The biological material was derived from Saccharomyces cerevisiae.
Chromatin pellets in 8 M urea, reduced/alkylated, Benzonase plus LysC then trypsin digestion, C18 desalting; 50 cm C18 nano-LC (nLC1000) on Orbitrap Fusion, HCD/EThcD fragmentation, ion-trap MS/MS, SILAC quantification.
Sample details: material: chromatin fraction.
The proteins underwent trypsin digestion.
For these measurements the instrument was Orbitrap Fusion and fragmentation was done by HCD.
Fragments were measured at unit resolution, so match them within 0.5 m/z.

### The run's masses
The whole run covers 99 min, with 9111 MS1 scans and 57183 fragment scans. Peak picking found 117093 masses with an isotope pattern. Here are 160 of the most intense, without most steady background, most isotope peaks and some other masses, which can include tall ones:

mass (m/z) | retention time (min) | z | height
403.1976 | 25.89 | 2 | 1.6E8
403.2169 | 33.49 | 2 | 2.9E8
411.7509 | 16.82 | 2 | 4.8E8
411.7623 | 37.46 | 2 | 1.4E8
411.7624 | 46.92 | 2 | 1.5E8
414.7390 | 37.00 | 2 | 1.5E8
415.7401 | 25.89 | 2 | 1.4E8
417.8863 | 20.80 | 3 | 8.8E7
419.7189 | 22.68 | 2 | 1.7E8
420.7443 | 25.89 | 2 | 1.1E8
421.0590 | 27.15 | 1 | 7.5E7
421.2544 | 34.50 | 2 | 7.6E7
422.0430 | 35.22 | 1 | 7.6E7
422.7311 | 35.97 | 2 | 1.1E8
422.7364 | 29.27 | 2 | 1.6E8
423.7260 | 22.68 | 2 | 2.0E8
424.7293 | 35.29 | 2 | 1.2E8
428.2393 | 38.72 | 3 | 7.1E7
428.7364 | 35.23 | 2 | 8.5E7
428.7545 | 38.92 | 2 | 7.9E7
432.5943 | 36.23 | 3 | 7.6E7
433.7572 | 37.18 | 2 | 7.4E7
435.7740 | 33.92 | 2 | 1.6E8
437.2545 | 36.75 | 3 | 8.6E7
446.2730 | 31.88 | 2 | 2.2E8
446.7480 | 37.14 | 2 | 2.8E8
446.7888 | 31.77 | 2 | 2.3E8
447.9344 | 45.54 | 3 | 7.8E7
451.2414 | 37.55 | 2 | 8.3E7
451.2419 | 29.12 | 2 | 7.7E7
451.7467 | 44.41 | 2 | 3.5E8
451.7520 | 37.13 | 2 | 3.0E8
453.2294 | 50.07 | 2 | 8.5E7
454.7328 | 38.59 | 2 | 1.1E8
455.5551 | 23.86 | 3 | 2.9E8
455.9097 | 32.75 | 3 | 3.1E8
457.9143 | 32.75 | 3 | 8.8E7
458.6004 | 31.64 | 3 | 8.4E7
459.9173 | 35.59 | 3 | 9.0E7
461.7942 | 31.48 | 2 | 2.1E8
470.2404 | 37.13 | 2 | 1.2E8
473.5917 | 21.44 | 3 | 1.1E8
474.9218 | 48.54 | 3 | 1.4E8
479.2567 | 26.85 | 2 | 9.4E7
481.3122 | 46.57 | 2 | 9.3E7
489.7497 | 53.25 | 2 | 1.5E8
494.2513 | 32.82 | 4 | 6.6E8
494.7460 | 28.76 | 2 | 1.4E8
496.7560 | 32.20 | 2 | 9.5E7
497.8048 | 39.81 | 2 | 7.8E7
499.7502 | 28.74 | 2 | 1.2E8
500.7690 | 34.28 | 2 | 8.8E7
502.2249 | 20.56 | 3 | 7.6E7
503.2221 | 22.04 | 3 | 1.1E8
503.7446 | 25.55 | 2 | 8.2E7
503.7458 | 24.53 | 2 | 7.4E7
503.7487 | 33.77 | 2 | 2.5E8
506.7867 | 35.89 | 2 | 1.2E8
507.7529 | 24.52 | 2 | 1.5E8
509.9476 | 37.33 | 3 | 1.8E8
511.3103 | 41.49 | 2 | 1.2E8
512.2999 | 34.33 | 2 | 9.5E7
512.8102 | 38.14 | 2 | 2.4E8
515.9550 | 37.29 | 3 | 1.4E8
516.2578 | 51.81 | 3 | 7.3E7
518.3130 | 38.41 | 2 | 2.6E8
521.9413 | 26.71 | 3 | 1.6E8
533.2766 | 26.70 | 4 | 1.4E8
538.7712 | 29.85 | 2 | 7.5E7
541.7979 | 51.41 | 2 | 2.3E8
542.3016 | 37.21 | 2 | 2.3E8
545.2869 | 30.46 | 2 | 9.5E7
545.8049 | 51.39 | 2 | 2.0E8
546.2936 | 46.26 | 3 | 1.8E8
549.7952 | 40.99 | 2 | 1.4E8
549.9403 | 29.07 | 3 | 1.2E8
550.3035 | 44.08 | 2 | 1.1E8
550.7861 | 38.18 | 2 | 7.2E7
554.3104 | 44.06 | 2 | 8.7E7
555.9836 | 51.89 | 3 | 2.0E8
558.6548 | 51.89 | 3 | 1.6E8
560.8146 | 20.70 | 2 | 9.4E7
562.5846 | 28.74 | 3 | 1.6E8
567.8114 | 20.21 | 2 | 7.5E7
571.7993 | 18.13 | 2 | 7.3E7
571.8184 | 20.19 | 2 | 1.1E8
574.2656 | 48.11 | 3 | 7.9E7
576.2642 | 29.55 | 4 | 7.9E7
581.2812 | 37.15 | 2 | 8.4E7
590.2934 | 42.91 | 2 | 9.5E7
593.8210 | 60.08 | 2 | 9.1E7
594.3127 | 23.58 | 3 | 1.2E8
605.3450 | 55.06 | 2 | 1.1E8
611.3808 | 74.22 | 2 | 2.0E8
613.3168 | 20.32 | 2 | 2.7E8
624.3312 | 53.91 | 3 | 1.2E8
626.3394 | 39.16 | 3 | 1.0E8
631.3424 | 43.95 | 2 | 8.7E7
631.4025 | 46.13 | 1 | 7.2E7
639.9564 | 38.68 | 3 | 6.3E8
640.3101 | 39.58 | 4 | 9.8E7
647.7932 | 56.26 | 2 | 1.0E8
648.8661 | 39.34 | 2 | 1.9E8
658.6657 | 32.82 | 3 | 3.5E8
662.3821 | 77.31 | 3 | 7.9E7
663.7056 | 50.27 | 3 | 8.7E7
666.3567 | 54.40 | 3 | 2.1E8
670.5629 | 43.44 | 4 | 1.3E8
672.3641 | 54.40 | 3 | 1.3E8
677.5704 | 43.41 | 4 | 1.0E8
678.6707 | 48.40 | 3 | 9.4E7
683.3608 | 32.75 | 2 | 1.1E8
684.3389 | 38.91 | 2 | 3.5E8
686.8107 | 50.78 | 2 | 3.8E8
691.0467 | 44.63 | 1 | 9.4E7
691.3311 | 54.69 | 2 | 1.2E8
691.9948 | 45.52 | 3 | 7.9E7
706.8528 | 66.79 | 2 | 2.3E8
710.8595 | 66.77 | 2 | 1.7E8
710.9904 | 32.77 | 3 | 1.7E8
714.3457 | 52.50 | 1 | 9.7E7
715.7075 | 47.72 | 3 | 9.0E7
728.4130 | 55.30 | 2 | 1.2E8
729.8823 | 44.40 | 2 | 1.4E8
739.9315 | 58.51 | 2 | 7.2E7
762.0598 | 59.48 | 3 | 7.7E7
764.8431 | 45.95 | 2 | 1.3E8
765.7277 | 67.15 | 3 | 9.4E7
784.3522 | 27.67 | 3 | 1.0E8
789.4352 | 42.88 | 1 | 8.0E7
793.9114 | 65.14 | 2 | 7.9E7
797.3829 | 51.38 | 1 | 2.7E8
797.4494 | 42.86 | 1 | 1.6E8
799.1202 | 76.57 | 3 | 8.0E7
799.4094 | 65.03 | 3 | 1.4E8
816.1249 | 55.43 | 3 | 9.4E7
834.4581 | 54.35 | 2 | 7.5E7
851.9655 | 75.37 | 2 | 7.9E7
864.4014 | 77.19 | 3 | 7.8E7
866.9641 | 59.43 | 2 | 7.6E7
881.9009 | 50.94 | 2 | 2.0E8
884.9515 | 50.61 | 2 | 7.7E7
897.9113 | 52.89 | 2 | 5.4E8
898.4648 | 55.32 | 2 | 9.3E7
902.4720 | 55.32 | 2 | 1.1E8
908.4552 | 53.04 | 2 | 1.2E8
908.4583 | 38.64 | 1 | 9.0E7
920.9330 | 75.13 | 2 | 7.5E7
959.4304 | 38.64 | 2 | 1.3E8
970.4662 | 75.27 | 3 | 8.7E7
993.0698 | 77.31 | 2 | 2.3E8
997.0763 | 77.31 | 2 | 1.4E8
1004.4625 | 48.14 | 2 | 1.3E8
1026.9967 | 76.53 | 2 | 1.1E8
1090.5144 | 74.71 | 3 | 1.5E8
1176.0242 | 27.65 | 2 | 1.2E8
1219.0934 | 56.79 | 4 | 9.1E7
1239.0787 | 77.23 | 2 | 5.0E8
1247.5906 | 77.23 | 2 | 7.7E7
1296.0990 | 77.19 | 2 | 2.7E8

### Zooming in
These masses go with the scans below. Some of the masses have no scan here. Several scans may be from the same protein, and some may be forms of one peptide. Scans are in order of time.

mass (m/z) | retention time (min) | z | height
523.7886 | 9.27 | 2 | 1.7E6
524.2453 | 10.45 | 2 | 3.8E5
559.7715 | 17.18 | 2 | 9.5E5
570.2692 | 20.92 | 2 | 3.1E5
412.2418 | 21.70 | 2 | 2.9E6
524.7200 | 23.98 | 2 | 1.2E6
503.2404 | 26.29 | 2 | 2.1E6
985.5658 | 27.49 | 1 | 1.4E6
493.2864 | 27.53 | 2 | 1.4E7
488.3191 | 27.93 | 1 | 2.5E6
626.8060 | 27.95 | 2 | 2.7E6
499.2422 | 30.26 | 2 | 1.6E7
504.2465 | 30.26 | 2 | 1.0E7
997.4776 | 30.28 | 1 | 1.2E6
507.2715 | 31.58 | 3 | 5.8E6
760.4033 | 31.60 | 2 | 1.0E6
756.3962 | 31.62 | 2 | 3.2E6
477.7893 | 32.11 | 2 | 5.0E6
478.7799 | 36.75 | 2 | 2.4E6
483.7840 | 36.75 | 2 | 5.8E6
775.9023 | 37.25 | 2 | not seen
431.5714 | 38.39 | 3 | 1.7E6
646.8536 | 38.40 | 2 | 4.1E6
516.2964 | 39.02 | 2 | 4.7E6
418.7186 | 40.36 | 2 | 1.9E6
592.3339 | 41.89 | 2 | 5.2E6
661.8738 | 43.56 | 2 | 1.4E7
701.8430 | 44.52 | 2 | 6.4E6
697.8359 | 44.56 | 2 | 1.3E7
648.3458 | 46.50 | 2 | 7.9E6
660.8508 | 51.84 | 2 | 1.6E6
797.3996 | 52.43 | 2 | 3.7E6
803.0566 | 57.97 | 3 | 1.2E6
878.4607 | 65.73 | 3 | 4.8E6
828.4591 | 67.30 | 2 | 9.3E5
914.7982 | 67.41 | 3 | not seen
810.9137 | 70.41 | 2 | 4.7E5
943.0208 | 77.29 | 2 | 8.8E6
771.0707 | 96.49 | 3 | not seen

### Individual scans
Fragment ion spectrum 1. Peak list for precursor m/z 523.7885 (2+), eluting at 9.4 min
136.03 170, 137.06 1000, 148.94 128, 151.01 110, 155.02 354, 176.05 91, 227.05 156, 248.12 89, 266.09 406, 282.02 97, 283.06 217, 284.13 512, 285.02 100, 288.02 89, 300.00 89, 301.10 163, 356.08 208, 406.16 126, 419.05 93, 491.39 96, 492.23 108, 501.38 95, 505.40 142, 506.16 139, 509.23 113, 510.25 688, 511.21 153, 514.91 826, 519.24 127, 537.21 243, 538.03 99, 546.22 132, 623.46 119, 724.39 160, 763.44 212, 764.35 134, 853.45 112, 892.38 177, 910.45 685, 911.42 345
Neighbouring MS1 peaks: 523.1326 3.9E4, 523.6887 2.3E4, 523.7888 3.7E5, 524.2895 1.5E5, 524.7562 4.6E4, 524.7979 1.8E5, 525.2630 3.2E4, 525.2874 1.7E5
Peptide: K[+8.0142]GETLPEEK[+8.0142]
How sure: 0.99
Ions assigned: y1-H2O (137.06); y1 (155.02); b2-H2O (176.05); y2-H2O (266.09); y2 (284.13); b4-H2O (406.16); y4-H2O (492.23); y4 (510.25); y4 isotope (511.21); precursor-H2O^2 (514.91); b5-H2O (519.24); b5 (537.21); b5 isotope (538.03); y5 (623.46); y6 (724.39); b7 (763.44); b7 isotope (764.35); y7 (853.45); b8 (892.38); y8 (910.45); y8 isotope (911.42)

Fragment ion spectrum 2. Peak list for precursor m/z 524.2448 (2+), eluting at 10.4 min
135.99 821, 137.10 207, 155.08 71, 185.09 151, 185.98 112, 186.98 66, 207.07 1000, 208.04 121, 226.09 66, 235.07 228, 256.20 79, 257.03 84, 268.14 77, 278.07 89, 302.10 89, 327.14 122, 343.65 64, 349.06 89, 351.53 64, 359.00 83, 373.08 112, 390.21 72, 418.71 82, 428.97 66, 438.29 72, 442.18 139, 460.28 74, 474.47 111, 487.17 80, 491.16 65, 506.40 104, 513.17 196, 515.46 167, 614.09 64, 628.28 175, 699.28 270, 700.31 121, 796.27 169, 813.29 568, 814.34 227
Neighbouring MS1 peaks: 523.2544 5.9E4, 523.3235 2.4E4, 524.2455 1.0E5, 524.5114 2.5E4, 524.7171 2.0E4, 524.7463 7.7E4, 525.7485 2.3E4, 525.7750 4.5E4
Peptide: AYNADADTAK[+8.0142]
How sure: 0.99
Ions assigned: immonium Y (135.99); y1 (155.08); a2 (207.07); y2 (226.09); b2 (235.07); y5^2 (257.03); y3 (327.14); b3 (349.06); y4 (442.18); y5 (513.17); precursor-H2O^2 (515.46); y6 (628.28); y7 (699.28); y7 isotope (700.31); y8-NH3 (796.27); y8 (813.29); y8 isotope (814.34)

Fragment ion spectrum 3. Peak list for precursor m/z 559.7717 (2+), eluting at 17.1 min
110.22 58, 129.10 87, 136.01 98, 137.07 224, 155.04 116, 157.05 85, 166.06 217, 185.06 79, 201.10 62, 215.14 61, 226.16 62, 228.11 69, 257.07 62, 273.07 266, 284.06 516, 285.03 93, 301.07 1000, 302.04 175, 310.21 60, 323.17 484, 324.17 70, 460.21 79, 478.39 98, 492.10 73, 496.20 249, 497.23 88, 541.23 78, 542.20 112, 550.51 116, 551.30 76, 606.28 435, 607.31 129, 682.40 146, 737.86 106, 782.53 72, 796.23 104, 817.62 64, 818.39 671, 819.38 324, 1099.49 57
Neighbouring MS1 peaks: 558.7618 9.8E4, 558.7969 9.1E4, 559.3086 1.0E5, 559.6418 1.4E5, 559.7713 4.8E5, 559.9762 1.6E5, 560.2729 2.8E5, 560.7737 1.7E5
Peptide: YHPDPADPAK[+8.0142]
How sure: 0.99
Ions assigned: immonium H (110.22); y1-H2O (137.07); y1 (155.04); y2 (226.16); a2 (273.07); b2 (301.07); y3 (323.17); y9^2 (478.39); y5-NH3 (492.10); precursor-H2O^2 (550.51); y6 (606.28); y6 isotope (607.31); b7 (796.23); y8 (818.39); y8 isotope (819.38)

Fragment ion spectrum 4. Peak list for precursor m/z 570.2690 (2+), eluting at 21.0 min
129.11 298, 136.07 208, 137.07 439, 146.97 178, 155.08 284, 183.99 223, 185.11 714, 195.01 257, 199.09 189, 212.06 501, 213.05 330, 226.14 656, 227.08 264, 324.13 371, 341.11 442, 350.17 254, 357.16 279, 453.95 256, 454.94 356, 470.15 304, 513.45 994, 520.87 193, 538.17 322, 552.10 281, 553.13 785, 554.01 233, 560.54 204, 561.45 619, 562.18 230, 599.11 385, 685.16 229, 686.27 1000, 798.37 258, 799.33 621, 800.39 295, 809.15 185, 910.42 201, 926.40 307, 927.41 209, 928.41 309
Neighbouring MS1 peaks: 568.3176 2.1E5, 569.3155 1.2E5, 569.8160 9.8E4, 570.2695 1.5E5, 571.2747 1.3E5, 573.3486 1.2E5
Peptide: NPELSEEDAK[+8.0142]
How sure: 0.99
Ions assigned: y1-H2O (137.07); y1 (155.08); a2 (183.99); b2-NH3 (195.01); b2 (212.06); y2 (226.14); b3-NH3 or y3-NH3 (324.13); y3 or b3 (341.11); y4 (470.15); y9^2 (513.45); precursor-H2O^2 (561.45); precursor-NH3^2 (562.18); y5 (599.11); y6 (686.27); y7 (799.33); y7 isotope (800.39); y8-H2O (910.42); y8 (928.41)

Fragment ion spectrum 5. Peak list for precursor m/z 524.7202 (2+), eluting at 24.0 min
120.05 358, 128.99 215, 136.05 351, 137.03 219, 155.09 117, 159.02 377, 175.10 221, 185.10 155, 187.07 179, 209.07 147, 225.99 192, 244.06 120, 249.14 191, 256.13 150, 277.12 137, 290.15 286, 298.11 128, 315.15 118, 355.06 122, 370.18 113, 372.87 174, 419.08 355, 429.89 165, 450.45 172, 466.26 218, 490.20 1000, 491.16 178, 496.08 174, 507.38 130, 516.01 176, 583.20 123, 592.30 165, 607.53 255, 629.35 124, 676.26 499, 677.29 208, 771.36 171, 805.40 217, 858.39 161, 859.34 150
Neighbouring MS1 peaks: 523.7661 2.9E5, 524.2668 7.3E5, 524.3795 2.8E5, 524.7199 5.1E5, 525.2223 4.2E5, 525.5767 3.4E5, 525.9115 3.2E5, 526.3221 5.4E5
Peptide: ENEWAEDR
How sure: 0.99
Ions assigned: immonium W (159.02); y1 (175.10); b2-H2O (225.99); b2 (244.06); y2 (290.15); b3-H2O (355.06); y3 (419.08); y4 (490.20); y4 isotope (491.16); y5 (676.26); y5 isotope (677.29); y6 (805.40)

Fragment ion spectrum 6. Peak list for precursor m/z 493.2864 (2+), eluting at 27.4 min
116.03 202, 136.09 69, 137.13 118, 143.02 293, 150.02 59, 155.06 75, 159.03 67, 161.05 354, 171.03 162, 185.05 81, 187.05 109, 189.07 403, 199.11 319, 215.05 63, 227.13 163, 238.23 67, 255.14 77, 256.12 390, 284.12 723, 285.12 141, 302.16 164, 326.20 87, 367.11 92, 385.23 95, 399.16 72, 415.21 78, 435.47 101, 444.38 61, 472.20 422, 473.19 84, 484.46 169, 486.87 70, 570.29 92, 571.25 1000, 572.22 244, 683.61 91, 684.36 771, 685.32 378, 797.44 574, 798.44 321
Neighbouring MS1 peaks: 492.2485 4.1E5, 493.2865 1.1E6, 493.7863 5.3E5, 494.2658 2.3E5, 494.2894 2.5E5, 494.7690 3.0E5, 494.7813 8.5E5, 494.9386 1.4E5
Peptide: STLIVSETK[+8.0142]
How sure: 0.99
Ions assigned: y1-H2O (137.13); y1 (155.06); a2 (161.05); b2-H2O (171.03); b2 (189.07); y2-H2O (238.23); y2 (256.12); b3-H2O (284.12); b3 (302.16); y3-H2O (367.11); y3 (385.23); y7^2 (399.16); b4 (415.21); y4 (472.20); y4 isotope (473.19); precursor-H2O^2 (484.46); y5 (571.25); y5 isotope (572.22); y6 (684.36); y6 isotope (685.32); y7 (797.44); y7 isotope (798.44)

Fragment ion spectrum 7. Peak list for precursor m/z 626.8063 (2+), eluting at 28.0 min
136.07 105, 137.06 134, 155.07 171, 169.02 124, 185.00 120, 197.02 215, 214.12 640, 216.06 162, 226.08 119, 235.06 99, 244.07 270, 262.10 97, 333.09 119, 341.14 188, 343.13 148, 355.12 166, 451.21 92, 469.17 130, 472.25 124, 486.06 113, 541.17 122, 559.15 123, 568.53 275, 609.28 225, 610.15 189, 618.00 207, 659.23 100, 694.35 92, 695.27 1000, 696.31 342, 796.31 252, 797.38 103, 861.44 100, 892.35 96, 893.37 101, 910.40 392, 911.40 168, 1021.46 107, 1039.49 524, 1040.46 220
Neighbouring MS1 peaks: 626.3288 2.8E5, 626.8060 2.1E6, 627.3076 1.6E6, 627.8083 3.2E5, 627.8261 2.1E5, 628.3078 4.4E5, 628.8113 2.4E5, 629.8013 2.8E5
Peptide: VNENTPEQWK[+8.0142]
How sure: 0.99
Ions assigned: y1-H2O (137.06); y1 (155.07); b2-NH3 (197.02); b2 (214.12); y2 (341.14); b3 (343.13); y3-H2O (451.21); y3 (469.17); b5-NH3 (541.17); precursor-H2O^2 (618.00); y5 (695.27); y5 isotope (696.31); y6 (796.31); y6 isotope (797.38); y7-H2O (892.35); y7-NH3 (893.37); y7 (910.40); y7 isotope (911.40); y8-H2O (1021.46); y8 (1039.49); y8 isotope (1040.46)

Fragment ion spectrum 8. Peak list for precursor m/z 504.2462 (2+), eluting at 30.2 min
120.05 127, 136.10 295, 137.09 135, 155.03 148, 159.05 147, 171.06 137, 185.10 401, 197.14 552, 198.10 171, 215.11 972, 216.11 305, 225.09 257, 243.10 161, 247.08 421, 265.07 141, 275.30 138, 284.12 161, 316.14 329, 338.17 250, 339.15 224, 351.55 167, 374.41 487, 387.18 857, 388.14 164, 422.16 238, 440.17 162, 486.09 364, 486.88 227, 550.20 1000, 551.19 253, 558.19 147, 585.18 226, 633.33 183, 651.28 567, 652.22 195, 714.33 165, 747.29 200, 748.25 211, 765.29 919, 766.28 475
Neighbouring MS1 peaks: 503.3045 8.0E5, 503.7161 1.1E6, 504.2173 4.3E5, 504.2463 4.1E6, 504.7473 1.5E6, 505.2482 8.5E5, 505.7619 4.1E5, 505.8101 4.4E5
Peptide: ELNTYAMR[+10.0083]
How sure: 0.99
Ions assigned: immonium Y (136.10); y1 (185.10); a2 (215.11); b2-H2O (225.09); b2 (243.10); y2 (316.14); y3 (387.18); y3 isotope (388.14); b4-H2O (440.17); y4 (550.20); y4 isotope (551.19); y5-H2O (633.33); y5 (651.28); y5 isotope (652.22); y6-H2O (747.29); y6 (765.29); y6 isotope (766.28)

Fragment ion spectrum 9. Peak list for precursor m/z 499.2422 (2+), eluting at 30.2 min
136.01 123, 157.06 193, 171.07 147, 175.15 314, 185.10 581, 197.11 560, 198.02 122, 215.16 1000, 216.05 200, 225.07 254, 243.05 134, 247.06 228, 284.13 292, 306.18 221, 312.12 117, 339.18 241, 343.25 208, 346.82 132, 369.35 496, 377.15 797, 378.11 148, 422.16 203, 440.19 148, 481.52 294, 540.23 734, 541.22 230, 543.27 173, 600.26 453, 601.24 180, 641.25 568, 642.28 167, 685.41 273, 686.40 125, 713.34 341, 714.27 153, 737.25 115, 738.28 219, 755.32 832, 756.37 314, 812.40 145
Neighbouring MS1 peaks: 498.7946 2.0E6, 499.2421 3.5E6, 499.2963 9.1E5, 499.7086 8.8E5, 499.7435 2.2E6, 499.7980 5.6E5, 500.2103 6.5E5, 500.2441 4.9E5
Against scan 8, the neutral mass is about 10.01 Da lighter. Shared peaks include that scan's b2. Moved by the same mass: that scan's y1 to 175.15, y2 to 306.18, y3 to 377.15, y4 to 540.23, y5 to 641.25.
Peptide: ELNTYAMR
How sure: 0.99
Ions assigned: immonium Y (136.01); y1-H2O (157.06); y1 (175.15); a2 (215.16); b2-H2O (225.07); b2 (243.05); y2 (306.18); b3-H2O (339.18); y3 (377.15); y3 isotope (378.11); b4-H2O (440.19); y4 (540.23); y4 isotope (541.22); y5 (641.25); y5 isotope (642.28); y6-NH3 (738.28); y6 (755.32); y6 isotope (756.37)

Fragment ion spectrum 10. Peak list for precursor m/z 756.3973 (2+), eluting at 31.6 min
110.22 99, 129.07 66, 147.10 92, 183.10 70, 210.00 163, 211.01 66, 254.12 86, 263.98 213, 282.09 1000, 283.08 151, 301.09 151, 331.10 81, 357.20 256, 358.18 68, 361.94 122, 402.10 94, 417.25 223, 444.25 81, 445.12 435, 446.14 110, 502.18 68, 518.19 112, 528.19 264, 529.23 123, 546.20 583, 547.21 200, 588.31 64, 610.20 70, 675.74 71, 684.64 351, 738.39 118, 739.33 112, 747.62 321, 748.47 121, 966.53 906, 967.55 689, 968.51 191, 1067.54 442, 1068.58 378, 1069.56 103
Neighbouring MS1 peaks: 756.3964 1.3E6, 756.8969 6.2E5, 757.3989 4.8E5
Peptide: SGHYTPIPAGSSPLK
How sure: 0.99
Ions assigned: immonium H (110.22); y1-H2O (129.07); y1 (147.10); a3 (254.12); b3-H2O (263.98); b3 (282.09); y3 (357.20); y3 isotope (358.18); a4 (417.25); y4 (444.25); b4 (445.12); b4 isotope (446.14); a5 (518.19); b5-H2O (528.19); b5-H2O isotope (529.23); b5 (546.20); b5 isotope (547.21); y6 (588.31); y13^2 (684.64); y8-H2O or b7-H2O (738.39); precursor-H2O^2 (747.62); y10 (966.53); y10 isotope (967.55); y11 (1067.54)

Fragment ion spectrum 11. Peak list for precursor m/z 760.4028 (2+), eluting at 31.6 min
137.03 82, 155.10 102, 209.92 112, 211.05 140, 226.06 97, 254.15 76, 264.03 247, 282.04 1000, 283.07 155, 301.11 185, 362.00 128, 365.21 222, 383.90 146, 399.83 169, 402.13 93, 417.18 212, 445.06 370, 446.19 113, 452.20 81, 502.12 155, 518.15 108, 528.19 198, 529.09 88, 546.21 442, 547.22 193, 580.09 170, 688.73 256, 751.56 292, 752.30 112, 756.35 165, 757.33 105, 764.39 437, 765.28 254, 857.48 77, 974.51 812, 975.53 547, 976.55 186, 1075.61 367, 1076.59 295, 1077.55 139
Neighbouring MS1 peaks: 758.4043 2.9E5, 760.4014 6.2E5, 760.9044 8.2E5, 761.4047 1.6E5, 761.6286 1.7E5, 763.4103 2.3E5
Against scan 10, the neutral mass is about 8.01 Da heavier. Recurring here: that scan's b3, b4 and b5. Shifted by that mass: that scan's y1 to 155.10, y3 to 365.21, y4 to 452.20, y10 to 974.51, y11 to 1075.61.
Peptide: SGHYTPIPAGSSPLK[+8.0142]
How sure: 0.99
Ions assigned: y1-H2O (137.03); y1 (155.10); a3 (254.15); b3-H2O (264.03); b3 (282.04); y3 (365.21); a4 (417.18); b4 (445.06); b4 isotope (446.19); y4 (452.20); a5 (518.15); b5-H2O (528.19); b5-H2O isotope (529.09); b5 (546.21); b5 isotope (547.22); precursor-H2O^2 (751.56); b7 (756.35); b7 isotope (757.33); y8 (764.39); y8 isotope (765.28); y10 (974.51); y10 isotope (975.53); y11 (1075.61); y11 isotope (1076.59)

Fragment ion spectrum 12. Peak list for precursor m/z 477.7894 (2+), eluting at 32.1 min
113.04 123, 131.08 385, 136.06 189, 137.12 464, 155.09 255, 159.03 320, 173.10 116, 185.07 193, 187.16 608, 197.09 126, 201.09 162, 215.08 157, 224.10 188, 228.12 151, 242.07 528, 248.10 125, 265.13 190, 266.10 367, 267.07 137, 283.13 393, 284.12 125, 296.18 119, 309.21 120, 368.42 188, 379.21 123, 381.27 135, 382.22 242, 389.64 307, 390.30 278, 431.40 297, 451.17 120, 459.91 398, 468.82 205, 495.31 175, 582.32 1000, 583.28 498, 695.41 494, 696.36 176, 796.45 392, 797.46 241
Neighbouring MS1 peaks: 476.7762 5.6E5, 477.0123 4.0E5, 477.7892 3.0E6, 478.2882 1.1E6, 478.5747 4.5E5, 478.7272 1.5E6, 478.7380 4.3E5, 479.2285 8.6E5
Peptide: GTTLSLVQK[+8.0142]
How sure: 0.99
Ions assigned: a2 (131.08); y1-H2O (137.12); y1 (155.09); b2 (159.03); b3-H2O (242.07); y4^2 (248.10); y2-H2O (265.13); y2-NH3 (266.10); y2 (283.13); y3 (382.22); precursor-H2O^2 (468.82); y4 (495.31); y5 (582.32); y5 isotope (583.28); y6 (695.41); y6 isotope (696.36); y7 (796.45); y7 isotope (797.46)

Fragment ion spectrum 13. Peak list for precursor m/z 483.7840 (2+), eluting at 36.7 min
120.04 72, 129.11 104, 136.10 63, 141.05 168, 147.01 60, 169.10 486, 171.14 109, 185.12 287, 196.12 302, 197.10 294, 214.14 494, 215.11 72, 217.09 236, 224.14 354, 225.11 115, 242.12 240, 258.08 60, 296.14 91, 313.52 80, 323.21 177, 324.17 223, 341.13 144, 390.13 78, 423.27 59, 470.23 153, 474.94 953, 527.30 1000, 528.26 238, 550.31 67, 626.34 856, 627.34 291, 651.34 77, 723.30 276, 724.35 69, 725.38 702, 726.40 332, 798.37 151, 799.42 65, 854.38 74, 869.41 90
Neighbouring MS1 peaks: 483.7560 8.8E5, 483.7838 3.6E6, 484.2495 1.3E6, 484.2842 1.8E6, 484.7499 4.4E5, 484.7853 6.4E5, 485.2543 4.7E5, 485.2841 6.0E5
Peptide: QLVVGGLDR[+10.0083]
How sure: 0.99
Ions assigned: y1 (185.12); a2 (214.14); b2-H2O (224.14); b2 (242.12); y6^2 (313.52); b3-H2O (323.21); b3-NH3 (324.17); b3 (341.13); b4-NH3 (423.27); y4 (470.23); precursor-H2O^2 (474.94); y5 (527.30); y5 isotope (528.26); y6 (626.34); y6 isotope (627.34); y7 (725.38); y7 isotope (726.40)

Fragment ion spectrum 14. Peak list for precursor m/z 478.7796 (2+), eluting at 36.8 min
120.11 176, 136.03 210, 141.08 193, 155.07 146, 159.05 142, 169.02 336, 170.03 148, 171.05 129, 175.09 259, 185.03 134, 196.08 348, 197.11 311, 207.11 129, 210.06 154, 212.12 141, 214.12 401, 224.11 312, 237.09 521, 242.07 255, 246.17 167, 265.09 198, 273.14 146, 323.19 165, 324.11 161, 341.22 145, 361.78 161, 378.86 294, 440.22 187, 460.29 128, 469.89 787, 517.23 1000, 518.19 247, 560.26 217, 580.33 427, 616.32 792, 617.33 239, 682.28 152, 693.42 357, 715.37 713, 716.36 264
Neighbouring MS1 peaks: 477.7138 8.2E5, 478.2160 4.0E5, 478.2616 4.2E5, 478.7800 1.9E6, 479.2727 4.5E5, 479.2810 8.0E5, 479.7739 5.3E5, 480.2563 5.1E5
Compared with scan 13, this peptide measures about 10.01 Da lighter. The peaks in common include that scan's b2 and b3. Shifted by that mass: scan 13's y1 to 175.09, y4 to 460.29, y5 to 517.23, y6 to 616.32, y7 to 715.37.
Peptide: QLVVGGLDR
How sure: 0.99
Ions assigned: y1 (175.09); a2 (214.12); b2-H2O (224.11); b2 (242.07); b3-H2O (323.19); b3 (341.22); b4 (440.22); y4 (460.29); precursor-H2O^2 (469.89); y5 (517.23); y5 isotope (518.19); y6 (616.32); y6 isotope (617.33); y7 (715.37); y7 isotope (716.36)

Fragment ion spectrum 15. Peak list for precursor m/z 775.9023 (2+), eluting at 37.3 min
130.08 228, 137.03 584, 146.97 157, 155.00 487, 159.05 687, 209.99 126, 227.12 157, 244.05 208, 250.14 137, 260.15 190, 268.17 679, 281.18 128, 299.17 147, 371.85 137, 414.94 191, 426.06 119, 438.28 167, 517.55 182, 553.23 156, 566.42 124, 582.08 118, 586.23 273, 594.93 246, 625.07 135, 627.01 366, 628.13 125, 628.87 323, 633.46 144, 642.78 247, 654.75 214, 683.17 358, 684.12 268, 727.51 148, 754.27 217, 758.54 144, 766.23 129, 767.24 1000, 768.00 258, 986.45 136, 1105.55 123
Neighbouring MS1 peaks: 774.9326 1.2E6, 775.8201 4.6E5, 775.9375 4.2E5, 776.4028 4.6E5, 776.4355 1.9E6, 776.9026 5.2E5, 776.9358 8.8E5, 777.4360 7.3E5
Peptide: PSNPSSHEVVAWIK
How sure: 0.99
Ions assigned: y1-NH3 (130.08); y1 (146.97); immonium W (159.05); y2 (260.15); b3-H2O (281.18); b3 (299.17); b6-NH3 (553.23); y11^2 (627.01); y13^2 (727.51); precursor-H2O^2 (767.24); b11 (1105.55)

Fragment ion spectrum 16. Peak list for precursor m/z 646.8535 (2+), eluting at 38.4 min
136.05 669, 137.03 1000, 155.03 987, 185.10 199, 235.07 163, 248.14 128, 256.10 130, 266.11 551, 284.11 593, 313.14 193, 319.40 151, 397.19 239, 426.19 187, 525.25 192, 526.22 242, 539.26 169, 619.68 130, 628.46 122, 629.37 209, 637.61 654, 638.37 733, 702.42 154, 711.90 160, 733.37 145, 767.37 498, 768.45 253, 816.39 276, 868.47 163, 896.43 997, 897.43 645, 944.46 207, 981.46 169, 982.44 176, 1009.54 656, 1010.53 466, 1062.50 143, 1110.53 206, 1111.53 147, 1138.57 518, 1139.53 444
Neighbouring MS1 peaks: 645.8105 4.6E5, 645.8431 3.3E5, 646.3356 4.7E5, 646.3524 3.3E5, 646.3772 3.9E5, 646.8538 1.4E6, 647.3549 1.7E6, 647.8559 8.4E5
Peptide: R[+10.0083]INMIEELEK[+8.0142]
How sure: 0.99
Ions assigned: y1-H2O (137.03); y1 (155.03); y2-H2O (266.11); y2 (284.11); y3 (397.19); b4 (525.25); y4 (526.22); precursor-H2O^2 (637.61); b6 (767.37); a7 (868.47); b7 (896.43); b7 isotope (897.43); a8 (981.46); b8 (1009.54); b8 isotope (1010.53); a9 (1110.53); b9 (1138.57); b9 isotope (1139.53)

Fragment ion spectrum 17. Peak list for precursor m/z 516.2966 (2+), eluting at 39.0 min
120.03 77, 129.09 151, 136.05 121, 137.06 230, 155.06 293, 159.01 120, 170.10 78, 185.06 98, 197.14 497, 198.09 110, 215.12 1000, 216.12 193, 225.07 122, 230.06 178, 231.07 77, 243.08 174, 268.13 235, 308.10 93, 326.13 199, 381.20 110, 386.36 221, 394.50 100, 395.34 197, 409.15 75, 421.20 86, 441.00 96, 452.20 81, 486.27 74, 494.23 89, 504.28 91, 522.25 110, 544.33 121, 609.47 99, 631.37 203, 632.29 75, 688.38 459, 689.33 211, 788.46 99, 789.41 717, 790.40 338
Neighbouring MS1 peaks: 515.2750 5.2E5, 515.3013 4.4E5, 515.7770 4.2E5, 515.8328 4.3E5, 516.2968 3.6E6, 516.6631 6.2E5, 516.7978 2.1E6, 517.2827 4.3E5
Peptide: EITGSYIIK[+8.0142]
How sure: 0.99
Ions assigned: immonium Y (136.05); y1-H2O (137.06); y1 (155.06); a2 (215.12); b2-H2O (225.07); b2 (243.08); y2 (268.13); b3-H2O (326.13); y3 (381.20); y7^2 (395.34); y4 (544.33); y5 (631.37); y5 isotope (632.29); y6 (688.38); y6 isotope (689.33); y7 (789.41); y7 isotope (790.40)

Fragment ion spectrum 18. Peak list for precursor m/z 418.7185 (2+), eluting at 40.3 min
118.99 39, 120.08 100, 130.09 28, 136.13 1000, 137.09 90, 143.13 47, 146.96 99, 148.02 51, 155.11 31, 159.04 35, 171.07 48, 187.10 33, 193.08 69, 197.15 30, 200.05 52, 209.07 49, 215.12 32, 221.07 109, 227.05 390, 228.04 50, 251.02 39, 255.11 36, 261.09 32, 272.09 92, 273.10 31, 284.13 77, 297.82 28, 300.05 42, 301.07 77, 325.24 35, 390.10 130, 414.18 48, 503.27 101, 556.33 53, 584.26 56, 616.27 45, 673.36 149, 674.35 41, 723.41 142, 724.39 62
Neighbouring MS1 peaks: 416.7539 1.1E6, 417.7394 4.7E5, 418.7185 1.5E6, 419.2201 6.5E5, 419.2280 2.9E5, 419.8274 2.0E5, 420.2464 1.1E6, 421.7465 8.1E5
Peptide: YGLLYHA
How sure: 0.99
Ions assigned: a2 (193.08); y2-H2O (209.07); b2 (221.07); y2 (227.05); y3 (390.10); y4 (503.27); y5 (616.27); y6 (673.36); y6 isotope (674.35)

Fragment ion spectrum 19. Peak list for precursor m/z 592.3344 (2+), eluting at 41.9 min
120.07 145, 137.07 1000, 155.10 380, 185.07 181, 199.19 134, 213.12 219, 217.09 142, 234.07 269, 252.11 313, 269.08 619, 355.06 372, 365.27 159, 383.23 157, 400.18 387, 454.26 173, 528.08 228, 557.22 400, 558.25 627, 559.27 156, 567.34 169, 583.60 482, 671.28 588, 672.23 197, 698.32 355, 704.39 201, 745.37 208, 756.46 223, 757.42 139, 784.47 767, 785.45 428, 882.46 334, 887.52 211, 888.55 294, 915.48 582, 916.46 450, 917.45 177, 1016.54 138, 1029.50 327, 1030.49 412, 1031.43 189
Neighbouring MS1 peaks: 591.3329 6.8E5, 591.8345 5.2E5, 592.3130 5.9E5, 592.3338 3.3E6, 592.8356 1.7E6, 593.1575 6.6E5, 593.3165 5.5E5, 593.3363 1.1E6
Peptide: R[+10.0083]YLDLIMNK[+8.0142]
How sure: 0.99
Ions assigned: y1-H2O (137.07); y1 (155.10); y2-NH3 (252.11); y2 (269.08); y3-NH3 (383.23); y3 (400.18); b4 (558.25); b4 isotope (559.27); precursor-H2O^2 (583.60); b5 (671.28); b5 isotope (672.23); a6 (756.46); b6 (784.47); b6 isotope (785.45); b7 (915.48); b8 (1029.50)

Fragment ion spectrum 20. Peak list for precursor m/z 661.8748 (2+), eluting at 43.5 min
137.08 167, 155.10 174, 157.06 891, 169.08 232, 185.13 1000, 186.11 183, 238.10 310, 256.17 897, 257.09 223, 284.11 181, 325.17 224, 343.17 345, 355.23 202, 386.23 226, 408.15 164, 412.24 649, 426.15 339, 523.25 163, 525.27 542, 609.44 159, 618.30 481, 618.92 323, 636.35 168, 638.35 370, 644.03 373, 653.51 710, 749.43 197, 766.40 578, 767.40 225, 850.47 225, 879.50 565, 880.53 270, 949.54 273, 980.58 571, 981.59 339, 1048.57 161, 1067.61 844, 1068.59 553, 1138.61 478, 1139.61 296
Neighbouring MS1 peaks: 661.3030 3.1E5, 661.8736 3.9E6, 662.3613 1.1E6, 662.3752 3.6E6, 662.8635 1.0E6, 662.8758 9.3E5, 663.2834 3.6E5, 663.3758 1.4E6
Peptide: SPASTIQILGAEK[+8.0142]
How sure: 0.99
Ions assigned: y1-H2O (137.08); y1 (155.10); a2 (157.06); b2 (185.13); b3-H2O (238.10); b3 (256.17); y2 (284.11); b4-H2O (325.17); b4 (343.17); y3 (355.23); y4 (412.24); b5-H2O (426.15); y5 (525.27); y12-H2O^2 (609.44); y12^2 (618.30); y6 (638.35); y7-NH3 (749.43); y7 (766.40); y7 isotope (767.40); y8 (879.50); y8 isotope (880.53); y9 (980.58); y9 isotope (981.59); y10 (1067.61); y10 isotope (1068.59); y11 (1138.61); y11 isotope (1139.61)

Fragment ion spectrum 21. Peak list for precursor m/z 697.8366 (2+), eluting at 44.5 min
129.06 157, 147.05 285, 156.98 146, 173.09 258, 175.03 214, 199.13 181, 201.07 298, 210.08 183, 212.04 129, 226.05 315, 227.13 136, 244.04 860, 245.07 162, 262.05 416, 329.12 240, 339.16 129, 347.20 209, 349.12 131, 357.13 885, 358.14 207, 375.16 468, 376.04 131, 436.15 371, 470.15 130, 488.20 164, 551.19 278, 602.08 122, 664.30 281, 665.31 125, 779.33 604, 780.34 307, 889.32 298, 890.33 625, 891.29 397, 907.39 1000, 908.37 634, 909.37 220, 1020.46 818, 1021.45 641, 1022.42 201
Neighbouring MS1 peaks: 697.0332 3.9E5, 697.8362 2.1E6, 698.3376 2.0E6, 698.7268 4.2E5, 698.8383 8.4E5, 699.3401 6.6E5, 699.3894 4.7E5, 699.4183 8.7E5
Peptide: SSSLIQDLDSSDK
How sure: 0.99
Ions assigned: y1-H2O (129.06); y1 or a2 (147.05); b2-H2O (156.98); b2 (175.03); b3-H2O (244.04); b3 or y2 (262.05); a4 (347.20); y3 (349.12); b4-H2O (357.13); b4-H2O isotope (358.14); b4 (375.16); b4 isotope (376.04); y4 (436.15); b5-H2O (470.15); b5 (488.20); y5 (551.19); y6 (664.30); y6 isotope (665.31); y7 (779.33); y7 isotope (780.34); y8-H2O (889.32); y8-NH3 (890.33); y8-NH3 isotope (891.29); y8 (907.39); y8 isotope (908.37); y9 (1020.46); y9 isotope (1021.45)

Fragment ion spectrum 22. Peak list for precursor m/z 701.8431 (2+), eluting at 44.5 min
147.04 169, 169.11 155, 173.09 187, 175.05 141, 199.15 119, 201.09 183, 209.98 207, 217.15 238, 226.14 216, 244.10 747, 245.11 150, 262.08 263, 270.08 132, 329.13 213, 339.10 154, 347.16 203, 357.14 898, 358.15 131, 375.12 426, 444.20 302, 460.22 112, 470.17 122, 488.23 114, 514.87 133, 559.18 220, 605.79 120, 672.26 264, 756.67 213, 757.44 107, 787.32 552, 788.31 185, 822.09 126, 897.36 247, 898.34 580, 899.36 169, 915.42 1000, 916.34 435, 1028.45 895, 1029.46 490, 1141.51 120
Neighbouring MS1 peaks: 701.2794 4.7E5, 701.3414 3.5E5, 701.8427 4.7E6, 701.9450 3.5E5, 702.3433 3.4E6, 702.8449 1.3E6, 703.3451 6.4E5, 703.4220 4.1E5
Compared with scan 21, this peptide measures about 8.01 Da heavier. Shared peaks include scan 21's b2, b4 and b5. Moved by the same mass: scan 21's y3 to 357.14, y4 to 444.20, y5 to 559.18, y6 to 672.26, y7 to 787.32.
Peptide: SSSLIQDLDSSDK[+8.0142]
How sure: 0.99
Ions assigned: a2 (147.04); b2 (175.05); b3-H2O (244.10); b3 (262.08); y2 (270.08); y3-H2O (339.10); a4 (347.16); y3 (357.14); y3 isotope (358.15); b4 (375.12); y4 (444.20); a5 (460.22); b5-H2O (470.17); b5 (488.23); y9^2 (514.87); y5 (559.18); y11-H2O^2 (605.79); y6 (672.26); y7 (787.32); y7 isotope (788.31); y8-H2O (897.36); y8-NH3 (898.34); y8-NH3 isotope (899.36); y8 (915.42); y8 isotope (916.34); y9 (1028.45); y9 isotope (1029.46); y10 (1141.51)

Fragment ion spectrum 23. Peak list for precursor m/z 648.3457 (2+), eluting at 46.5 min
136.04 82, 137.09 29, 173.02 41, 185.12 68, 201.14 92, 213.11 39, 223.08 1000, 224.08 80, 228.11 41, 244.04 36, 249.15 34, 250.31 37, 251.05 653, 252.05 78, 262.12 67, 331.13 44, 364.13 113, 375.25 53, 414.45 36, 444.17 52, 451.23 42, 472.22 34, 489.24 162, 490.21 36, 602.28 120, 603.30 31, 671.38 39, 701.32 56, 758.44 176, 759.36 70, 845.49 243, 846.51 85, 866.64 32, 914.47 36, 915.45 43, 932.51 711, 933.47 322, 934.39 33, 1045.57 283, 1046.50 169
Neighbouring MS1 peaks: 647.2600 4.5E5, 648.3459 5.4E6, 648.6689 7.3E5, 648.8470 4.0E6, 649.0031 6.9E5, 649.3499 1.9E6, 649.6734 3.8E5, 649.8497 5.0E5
Peptide: SYISSGVINLDK
How sure: 0.99
Ions assigned: immonium Y (136.04); a2 (223.08); y2-H2O (244.04); b2 (251.05); y2 (262.12); b3 (364.13); y3 (375.25); b4 (451.23); y4-NH3 (472.22); y4 (489.24); y4 isotope (490.21); y5 (602.28); y5 isotope (603.30); y6 (701.32); y7 (758.44); y7 isotope (759.36); y8 (845.49); y8 isotope (846.51); y9-H2O (914.47); y9-NH3 (915.45); y9 (932.51); y9 isotope (933.47); y10 (1045.57); y10 isotope (1046.50)

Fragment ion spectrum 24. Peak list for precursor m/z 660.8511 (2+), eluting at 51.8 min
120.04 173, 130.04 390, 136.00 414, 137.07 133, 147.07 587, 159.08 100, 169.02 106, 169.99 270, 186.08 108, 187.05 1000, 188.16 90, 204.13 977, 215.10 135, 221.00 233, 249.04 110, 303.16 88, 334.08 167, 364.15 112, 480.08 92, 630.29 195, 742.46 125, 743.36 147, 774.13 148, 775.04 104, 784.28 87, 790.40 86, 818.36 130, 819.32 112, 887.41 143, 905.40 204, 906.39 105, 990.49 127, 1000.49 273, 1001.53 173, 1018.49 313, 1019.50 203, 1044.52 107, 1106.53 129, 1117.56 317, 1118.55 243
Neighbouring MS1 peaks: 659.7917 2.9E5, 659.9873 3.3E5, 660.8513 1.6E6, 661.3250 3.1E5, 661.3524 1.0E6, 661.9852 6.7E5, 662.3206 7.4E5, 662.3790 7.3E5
Peptide: YGLLYHASLVGQ
How sure: 0.99
Ions assigned: y1-NH3 (130.04); y1 (147.07); y2-H2O (186.08); y2-NH3 (187.05); y2 (204.13); b2 (221.00); y3 (303.16); b3 (334.08); a7 (790.40); b7 (818.36); b8-H2O (887.41); b8 (905.40); b8 isotope (906.39); a9 (990.49); b9-H2O (1000.49); b9-H2O isotope (1001.53); b9 (1018.49); b9 isotope (1019.50); b10 (1117.56); b10 isotope (1118.55)

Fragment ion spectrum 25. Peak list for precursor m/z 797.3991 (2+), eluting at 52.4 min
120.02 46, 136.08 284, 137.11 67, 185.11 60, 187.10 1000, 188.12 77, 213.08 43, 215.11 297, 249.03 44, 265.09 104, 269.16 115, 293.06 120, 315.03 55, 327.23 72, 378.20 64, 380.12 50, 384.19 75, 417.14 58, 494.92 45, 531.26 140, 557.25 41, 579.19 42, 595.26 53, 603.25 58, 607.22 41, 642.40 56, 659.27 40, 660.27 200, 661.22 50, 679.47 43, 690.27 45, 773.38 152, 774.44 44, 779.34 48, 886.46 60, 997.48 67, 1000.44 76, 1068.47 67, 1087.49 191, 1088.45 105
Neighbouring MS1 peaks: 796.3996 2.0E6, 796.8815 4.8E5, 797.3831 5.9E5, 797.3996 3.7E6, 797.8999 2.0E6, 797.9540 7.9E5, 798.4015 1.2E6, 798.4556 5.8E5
Peptide: TIYESNLIEFDNK[+8.0142]
How sure: 0.99
Ions assigned: immonium F (120.02); immonium Y (136.08); a2 (187.10); b2 (215.11); y2 (269.16); b3 (378.20); y3 (384.19); y4 (531.26); y5-H2O (642.40); y5 (660.27); y5 isotope (661.22); b6-H2O (690.27); y6 (773.38); y6 isotope (774.44); y7 (886.46); y8 (1000.44); y9 (1087.49); y9 isotope (1088.45)

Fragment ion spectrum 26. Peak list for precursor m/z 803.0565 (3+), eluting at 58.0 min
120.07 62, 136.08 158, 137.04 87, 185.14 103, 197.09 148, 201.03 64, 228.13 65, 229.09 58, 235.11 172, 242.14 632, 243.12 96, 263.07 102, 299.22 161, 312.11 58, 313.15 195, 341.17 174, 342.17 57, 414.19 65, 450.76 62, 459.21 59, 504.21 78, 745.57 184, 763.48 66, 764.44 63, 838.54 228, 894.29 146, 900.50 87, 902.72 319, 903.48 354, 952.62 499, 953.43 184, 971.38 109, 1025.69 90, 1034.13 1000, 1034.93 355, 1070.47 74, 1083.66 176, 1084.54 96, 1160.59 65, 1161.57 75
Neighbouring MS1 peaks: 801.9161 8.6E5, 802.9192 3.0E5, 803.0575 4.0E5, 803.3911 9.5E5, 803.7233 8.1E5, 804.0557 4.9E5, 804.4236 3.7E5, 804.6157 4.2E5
Peptide: GALVYVEADAANYVFER[+10.0083]DDGSK[+8.0142]
How sure: 0.99
Ions assigned: immonium F (120.07); immonium Y (136.08); y2 or b3 (242.14); y3 (299.22); a4 (313.15); b4 (341.17); y4 (414.19); b5 (504.21); y13^2 (745.57); y15^2 (838.54); b9-H2O (900.50); y16^2 (902.72); y17^2 (952.62); y8 (971.38); y18^2 (1034.13); y9 (1070.47); y19^2 or b20^2 (1083.66)

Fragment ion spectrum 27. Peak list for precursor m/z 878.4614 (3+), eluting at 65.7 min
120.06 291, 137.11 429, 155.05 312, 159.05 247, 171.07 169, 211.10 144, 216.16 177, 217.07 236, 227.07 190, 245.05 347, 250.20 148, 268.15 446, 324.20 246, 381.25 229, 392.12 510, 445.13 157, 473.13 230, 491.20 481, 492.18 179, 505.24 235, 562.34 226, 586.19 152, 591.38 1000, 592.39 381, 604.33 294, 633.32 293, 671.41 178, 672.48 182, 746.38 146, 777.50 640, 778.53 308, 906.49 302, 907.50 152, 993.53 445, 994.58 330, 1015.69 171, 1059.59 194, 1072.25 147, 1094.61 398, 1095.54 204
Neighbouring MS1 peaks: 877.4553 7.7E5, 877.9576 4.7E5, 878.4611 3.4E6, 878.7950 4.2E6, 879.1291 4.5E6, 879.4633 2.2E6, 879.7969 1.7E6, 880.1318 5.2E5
Peptide: EDFVIK[+8.0142]PEAAGASTDTSEWPLLLK[+8.0142]
How sure: 0.99
Ions assigned: immonium F (120.06); y1-H2O (137.11); y1 (155.05); immonium W (159.05); a2 (217.07); b2-H2O (227.07); b2 (245.05); y2-H2O (250.20); y2 (268.15); y3 (381.25); b3 (392.12); b4-H2O (473.13); b4 (491.20); b4 isotope (492.18); b5-H2O (586.19); y5 (591.38); y5 isotope (592.39); b5 (604.33); y6 (777.50); y6 isotope (778.53); y7 (906.49); y7 isotope (907.50); y8 (993.53); y8 isotope (994.58); y19^2 (1015.69); y20^2 (1072.25); y9 (1094.61); y9 isotope (1095.54)

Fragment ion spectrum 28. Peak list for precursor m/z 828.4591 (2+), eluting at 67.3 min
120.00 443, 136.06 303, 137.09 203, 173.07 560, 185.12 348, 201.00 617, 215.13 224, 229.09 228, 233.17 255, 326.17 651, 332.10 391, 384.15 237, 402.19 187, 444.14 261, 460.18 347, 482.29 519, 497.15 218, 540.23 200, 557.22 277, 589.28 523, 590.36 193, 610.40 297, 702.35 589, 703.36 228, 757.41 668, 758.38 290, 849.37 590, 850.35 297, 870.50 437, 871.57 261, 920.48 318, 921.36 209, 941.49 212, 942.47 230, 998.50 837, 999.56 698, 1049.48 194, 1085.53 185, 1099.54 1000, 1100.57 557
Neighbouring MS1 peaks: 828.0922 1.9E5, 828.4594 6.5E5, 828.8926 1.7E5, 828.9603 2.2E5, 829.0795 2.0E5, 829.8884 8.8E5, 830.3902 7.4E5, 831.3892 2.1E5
Peptide: SLENLTGALFQRPPL
How sure: 0.99
Ions assigned: immonium F (120.00); a2 (173.07); b2 (201.00); y2 (229.09); y3 (326.17); b4 (444.14); y4 (482.29); b5-NH3 (540.23); b5 (557.22); y5 (610.40); y6 (757.41); y6 isotope (758.38); y7 (870.50); y7 isotope (871.57); y8 (941.49); y9 (998.50); y10 (1099.54); y10 isotope (1100.57)

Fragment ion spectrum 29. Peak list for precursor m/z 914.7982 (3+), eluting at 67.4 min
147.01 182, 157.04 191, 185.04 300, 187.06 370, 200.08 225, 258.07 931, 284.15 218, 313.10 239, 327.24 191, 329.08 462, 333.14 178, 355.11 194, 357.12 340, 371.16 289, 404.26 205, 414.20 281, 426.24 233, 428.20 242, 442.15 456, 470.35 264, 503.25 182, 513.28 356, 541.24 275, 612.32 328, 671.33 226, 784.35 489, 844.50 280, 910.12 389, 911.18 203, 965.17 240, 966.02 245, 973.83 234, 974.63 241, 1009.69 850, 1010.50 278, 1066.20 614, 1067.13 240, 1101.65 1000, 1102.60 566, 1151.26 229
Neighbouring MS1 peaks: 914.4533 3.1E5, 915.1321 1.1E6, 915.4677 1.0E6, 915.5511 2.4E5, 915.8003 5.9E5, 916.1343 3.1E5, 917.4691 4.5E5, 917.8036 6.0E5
Peptide: GEAIAVAIAQMSTVDLASCDHGVVASVK
How sure: 0.99
Ions assigned: y1 (147.01); b2 (187.06); b3 (258.07); y3 (333.14); b4 (371.16); y4 (404.26); a5 (414.20); b5 (442.15); y5 (503.25); a6 (513.28); b6 (541.24); b7 (612.32); y17^2 (844.50); y18^2 (910.12); b20-H2O^2 or y19-H2O^2 (965.17); y19^2 or b20^2 (973.83); y20^2 (1009.69); y21^2 (1066.20); y22^2 or y11 (1101.65); y23^2 (1151.26)

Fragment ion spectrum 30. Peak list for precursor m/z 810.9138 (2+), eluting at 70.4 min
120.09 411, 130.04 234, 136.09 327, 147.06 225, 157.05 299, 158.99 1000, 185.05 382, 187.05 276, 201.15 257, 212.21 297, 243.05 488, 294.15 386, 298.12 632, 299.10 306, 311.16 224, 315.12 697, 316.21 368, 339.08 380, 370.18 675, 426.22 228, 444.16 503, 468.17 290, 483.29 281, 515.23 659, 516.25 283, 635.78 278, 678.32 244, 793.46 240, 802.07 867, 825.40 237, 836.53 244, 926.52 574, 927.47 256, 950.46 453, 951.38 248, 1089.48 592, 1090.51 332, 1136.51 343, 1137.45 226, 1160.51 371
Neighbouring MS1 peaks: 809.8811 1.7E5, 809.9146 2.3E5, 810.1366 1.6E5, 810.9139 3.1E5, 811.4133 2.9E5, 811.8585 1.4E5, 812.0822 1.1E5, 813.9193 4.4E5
Peptide: QNLEWNMANLLFK
How sure: 0.99
Ions assigned: immonium F (120.09); y1-NH3 (130.04); y1 (147.06); immonium W (158.99); b2 (243.05); y2 (294.15); b3-NH3 (339.08); b4-NH3 (468.17); precursor-H2O^2 (802.07); y7 (836.53); y8 (950.46); y8 isotope (951.38); y9 (1136.51); y9 isotope (1137.45)

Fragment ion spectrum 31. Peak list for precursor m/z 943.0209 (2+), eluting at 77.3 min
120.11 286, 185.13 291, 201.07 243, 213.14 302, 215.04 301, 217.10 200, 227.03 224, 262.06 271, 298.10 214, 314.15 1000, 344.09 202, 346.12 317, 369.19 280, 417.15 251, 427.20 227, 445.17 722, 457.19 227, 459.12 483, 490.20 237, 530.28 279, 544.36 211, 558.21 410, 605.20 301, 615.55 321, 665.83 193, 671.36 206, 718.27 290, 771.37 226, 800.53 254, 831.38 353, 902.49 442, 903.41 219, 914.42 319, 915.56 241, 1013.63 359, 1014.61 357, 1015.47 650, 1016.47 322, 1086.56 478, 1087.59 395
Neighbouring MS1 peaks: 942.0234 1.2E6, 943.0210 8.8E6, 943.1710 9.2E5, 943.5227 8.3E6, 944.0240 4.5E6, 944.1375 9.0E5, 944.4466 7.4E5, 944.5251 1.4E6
Peptide: VDVMIIQAIALLDDLDK
How sure: 0.99
Ions assigned: b2 (215.04); y2 (262.06); b3 (314.15); a4 (417.15); b4-H2O (427.20); b4 (445.17); y4 (490.20); a5 (530.28); b5 (558.21); y5 (605.20); b6 (671.36); y6 (718.27); a7 (771.37); y7 (831.38); y8 (902.49); y8 isotope (903.41); y9 (1015.47); y9 isotope (1016.47); y10 (1086.56); y10 isotope (1087.59)

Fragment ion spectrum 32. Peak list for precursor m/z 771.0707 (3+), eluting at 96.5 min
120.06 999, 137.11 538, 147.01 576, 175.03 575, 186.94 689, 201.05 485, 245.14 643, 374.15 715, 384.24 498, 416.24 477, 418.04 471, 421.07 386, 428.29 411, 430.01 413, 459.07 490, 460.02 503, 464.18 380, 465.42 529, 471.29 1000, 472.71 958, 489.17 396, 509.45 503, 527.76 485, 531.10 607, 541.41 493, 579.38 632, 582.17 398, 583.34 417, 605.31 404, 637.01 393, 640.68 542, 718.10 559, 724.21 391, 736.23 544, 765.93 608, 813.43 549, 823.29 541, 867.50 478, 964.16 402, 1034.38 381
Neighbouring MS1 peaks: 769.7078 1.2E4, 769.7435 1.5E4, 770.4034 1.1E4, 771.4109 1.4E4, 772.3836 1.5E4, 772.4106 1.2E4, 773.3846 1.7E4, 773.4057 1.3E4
Peptide: not identified

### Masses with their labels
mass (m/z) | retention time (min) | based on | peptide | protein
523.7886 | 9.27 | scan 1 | K[+8.0142]GETLPEEK[+8.0142] | KRS1
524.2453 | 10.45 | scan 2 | AYNADADTAK[+8.0142] | NOP58
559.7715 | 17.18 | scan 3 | YHPDPADPAK[+8.0142] | KRS1
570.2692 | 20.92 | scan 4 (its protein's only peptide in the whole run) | NPELSEEDAK[+8.0142] | CAB5 (rests on one peptide)
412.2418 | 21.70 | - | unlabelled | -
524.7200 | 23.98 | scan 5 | ENEWAEDR | SKP1
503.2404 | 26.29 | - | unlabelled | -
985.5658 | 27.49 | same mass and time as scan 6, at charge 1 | STLIVSETK[+8.0142] | NOP58
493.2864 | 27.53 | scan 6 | STLIVSETK[+8.0142] | NOP58
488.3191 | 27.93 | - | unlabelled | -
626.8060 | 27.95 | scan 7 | VNENTPEQWK[+8.0142] | CBF5
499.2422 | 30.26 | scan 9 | ELNTYAMR | NOP58
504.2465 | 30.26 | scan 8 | ELNTYAMR[+10.0083] | NOP58
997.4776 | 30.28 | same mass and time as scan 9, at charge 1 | ELNTYAMR | NOP58
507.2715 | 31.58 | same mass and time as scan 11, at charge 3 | SGHYTPIPAGSSPLK[+8.0142] | CBF5
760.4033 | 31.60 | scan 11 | SGHYTPIPAGSSPLK[+8.0142] | CBF5
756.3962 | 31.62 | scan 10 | SGHYTPIPAGSSPLK | CBF5
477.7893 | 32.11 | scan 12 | GTTLSLVQK[+8.0142] | RIM1
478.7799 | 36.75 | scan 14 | QLVVGGLDR | KRS1
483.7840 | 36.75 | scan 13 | QLVVGGLDR[+10.0083] | KRS1
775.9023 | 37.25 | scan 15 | PSNPSSHEVVAWIK | CBF5
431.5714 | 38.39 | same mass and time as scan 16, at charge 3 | R[+10.0083]INMIEELEK[+8.0142] | KRS1
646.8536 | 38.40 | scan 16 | R[+10.0083]INMIEELEK[+8.0142] | KRS1
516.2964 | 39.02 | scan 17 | EITGSYIIK[+8.0142] | KRS1
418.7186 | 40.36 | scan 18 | YGLLYHA | NOP58
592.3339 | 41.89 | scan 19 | R[+10.0083]YLDLIMNK[+8.0142] | KRS1
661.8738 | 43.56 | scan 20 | SPASTIQILGAEK[+8.0142] | NOP58
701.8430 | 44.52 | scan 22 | SSSLIQDLDSSDK[+8.0142] | NOP58
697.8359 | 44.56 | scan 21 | SSSLIQDLDSSDK | NOP58
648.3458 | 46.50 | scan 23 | SYISSGVINLDK | CBF5
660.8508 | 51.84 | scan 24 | YGLLYHASLVGQ | NOP58
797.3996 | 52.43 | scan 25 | TIYESNLIEFDNK[+8.0142] | CBF5
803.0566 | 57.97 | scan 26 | GALVYVEADAANYVFER[+10.0083]DDGSK[+8.0142] | RIM1
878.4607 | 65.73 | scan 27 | EDFVIK[+8.0142]PEAAGASTDTSEWPLLLK[+8.0142] | CBF5
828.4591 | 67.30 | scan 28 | SLENLTGALFQRPPL | CBF5
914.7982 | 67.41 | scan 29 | GEAIAVAIAQMSTVDLASCDHGVVASVK | CBF5
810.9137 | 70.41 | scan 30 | QNLEWNMANLLFK | RPC82
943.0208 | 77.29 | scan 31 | VDVMIIQAIALLDDLDK | NOP58
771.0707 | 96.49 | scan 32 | unlabelled | -

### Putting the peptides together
- Scans 1, 3, 13, 14, 16, 17 and 19: 6 peptides of Lysine--tRNA ligase, cytoplasmic (KRS1, P15180). These scans cover residues 115-123, 233-241, 309-317, 367-385 and 397-406 of its 591 residues.
- Scans 2, 6, 8, 9, 18, 20, 21, 22, 24 and 31: 8 peptides of Nucleolar protein 58 (NOP58, Q12499). These scans cover residues 25-37, 85-93, 159-183, 312-324, 339-350 and 426-435 of its 511 residues.
- Scans 7, 10, 11, 15, 23, 25, 27, 28 and 29: 8 peptides of H/ACA ribonucleoprotein complex subunit CBF5 (CBF5, P33322). These scans cover residues 4-27, 36-50, 55-80, 142-156, 168-180, 310-337 and 374-383 of its 483 residues.
- Scans 12 and 26: 2 peptides of Single-stranded DNA-binding protein RIM1, mitochondrial (RIM1, P32445). These scans cover residues 81-111 of its 135 residues.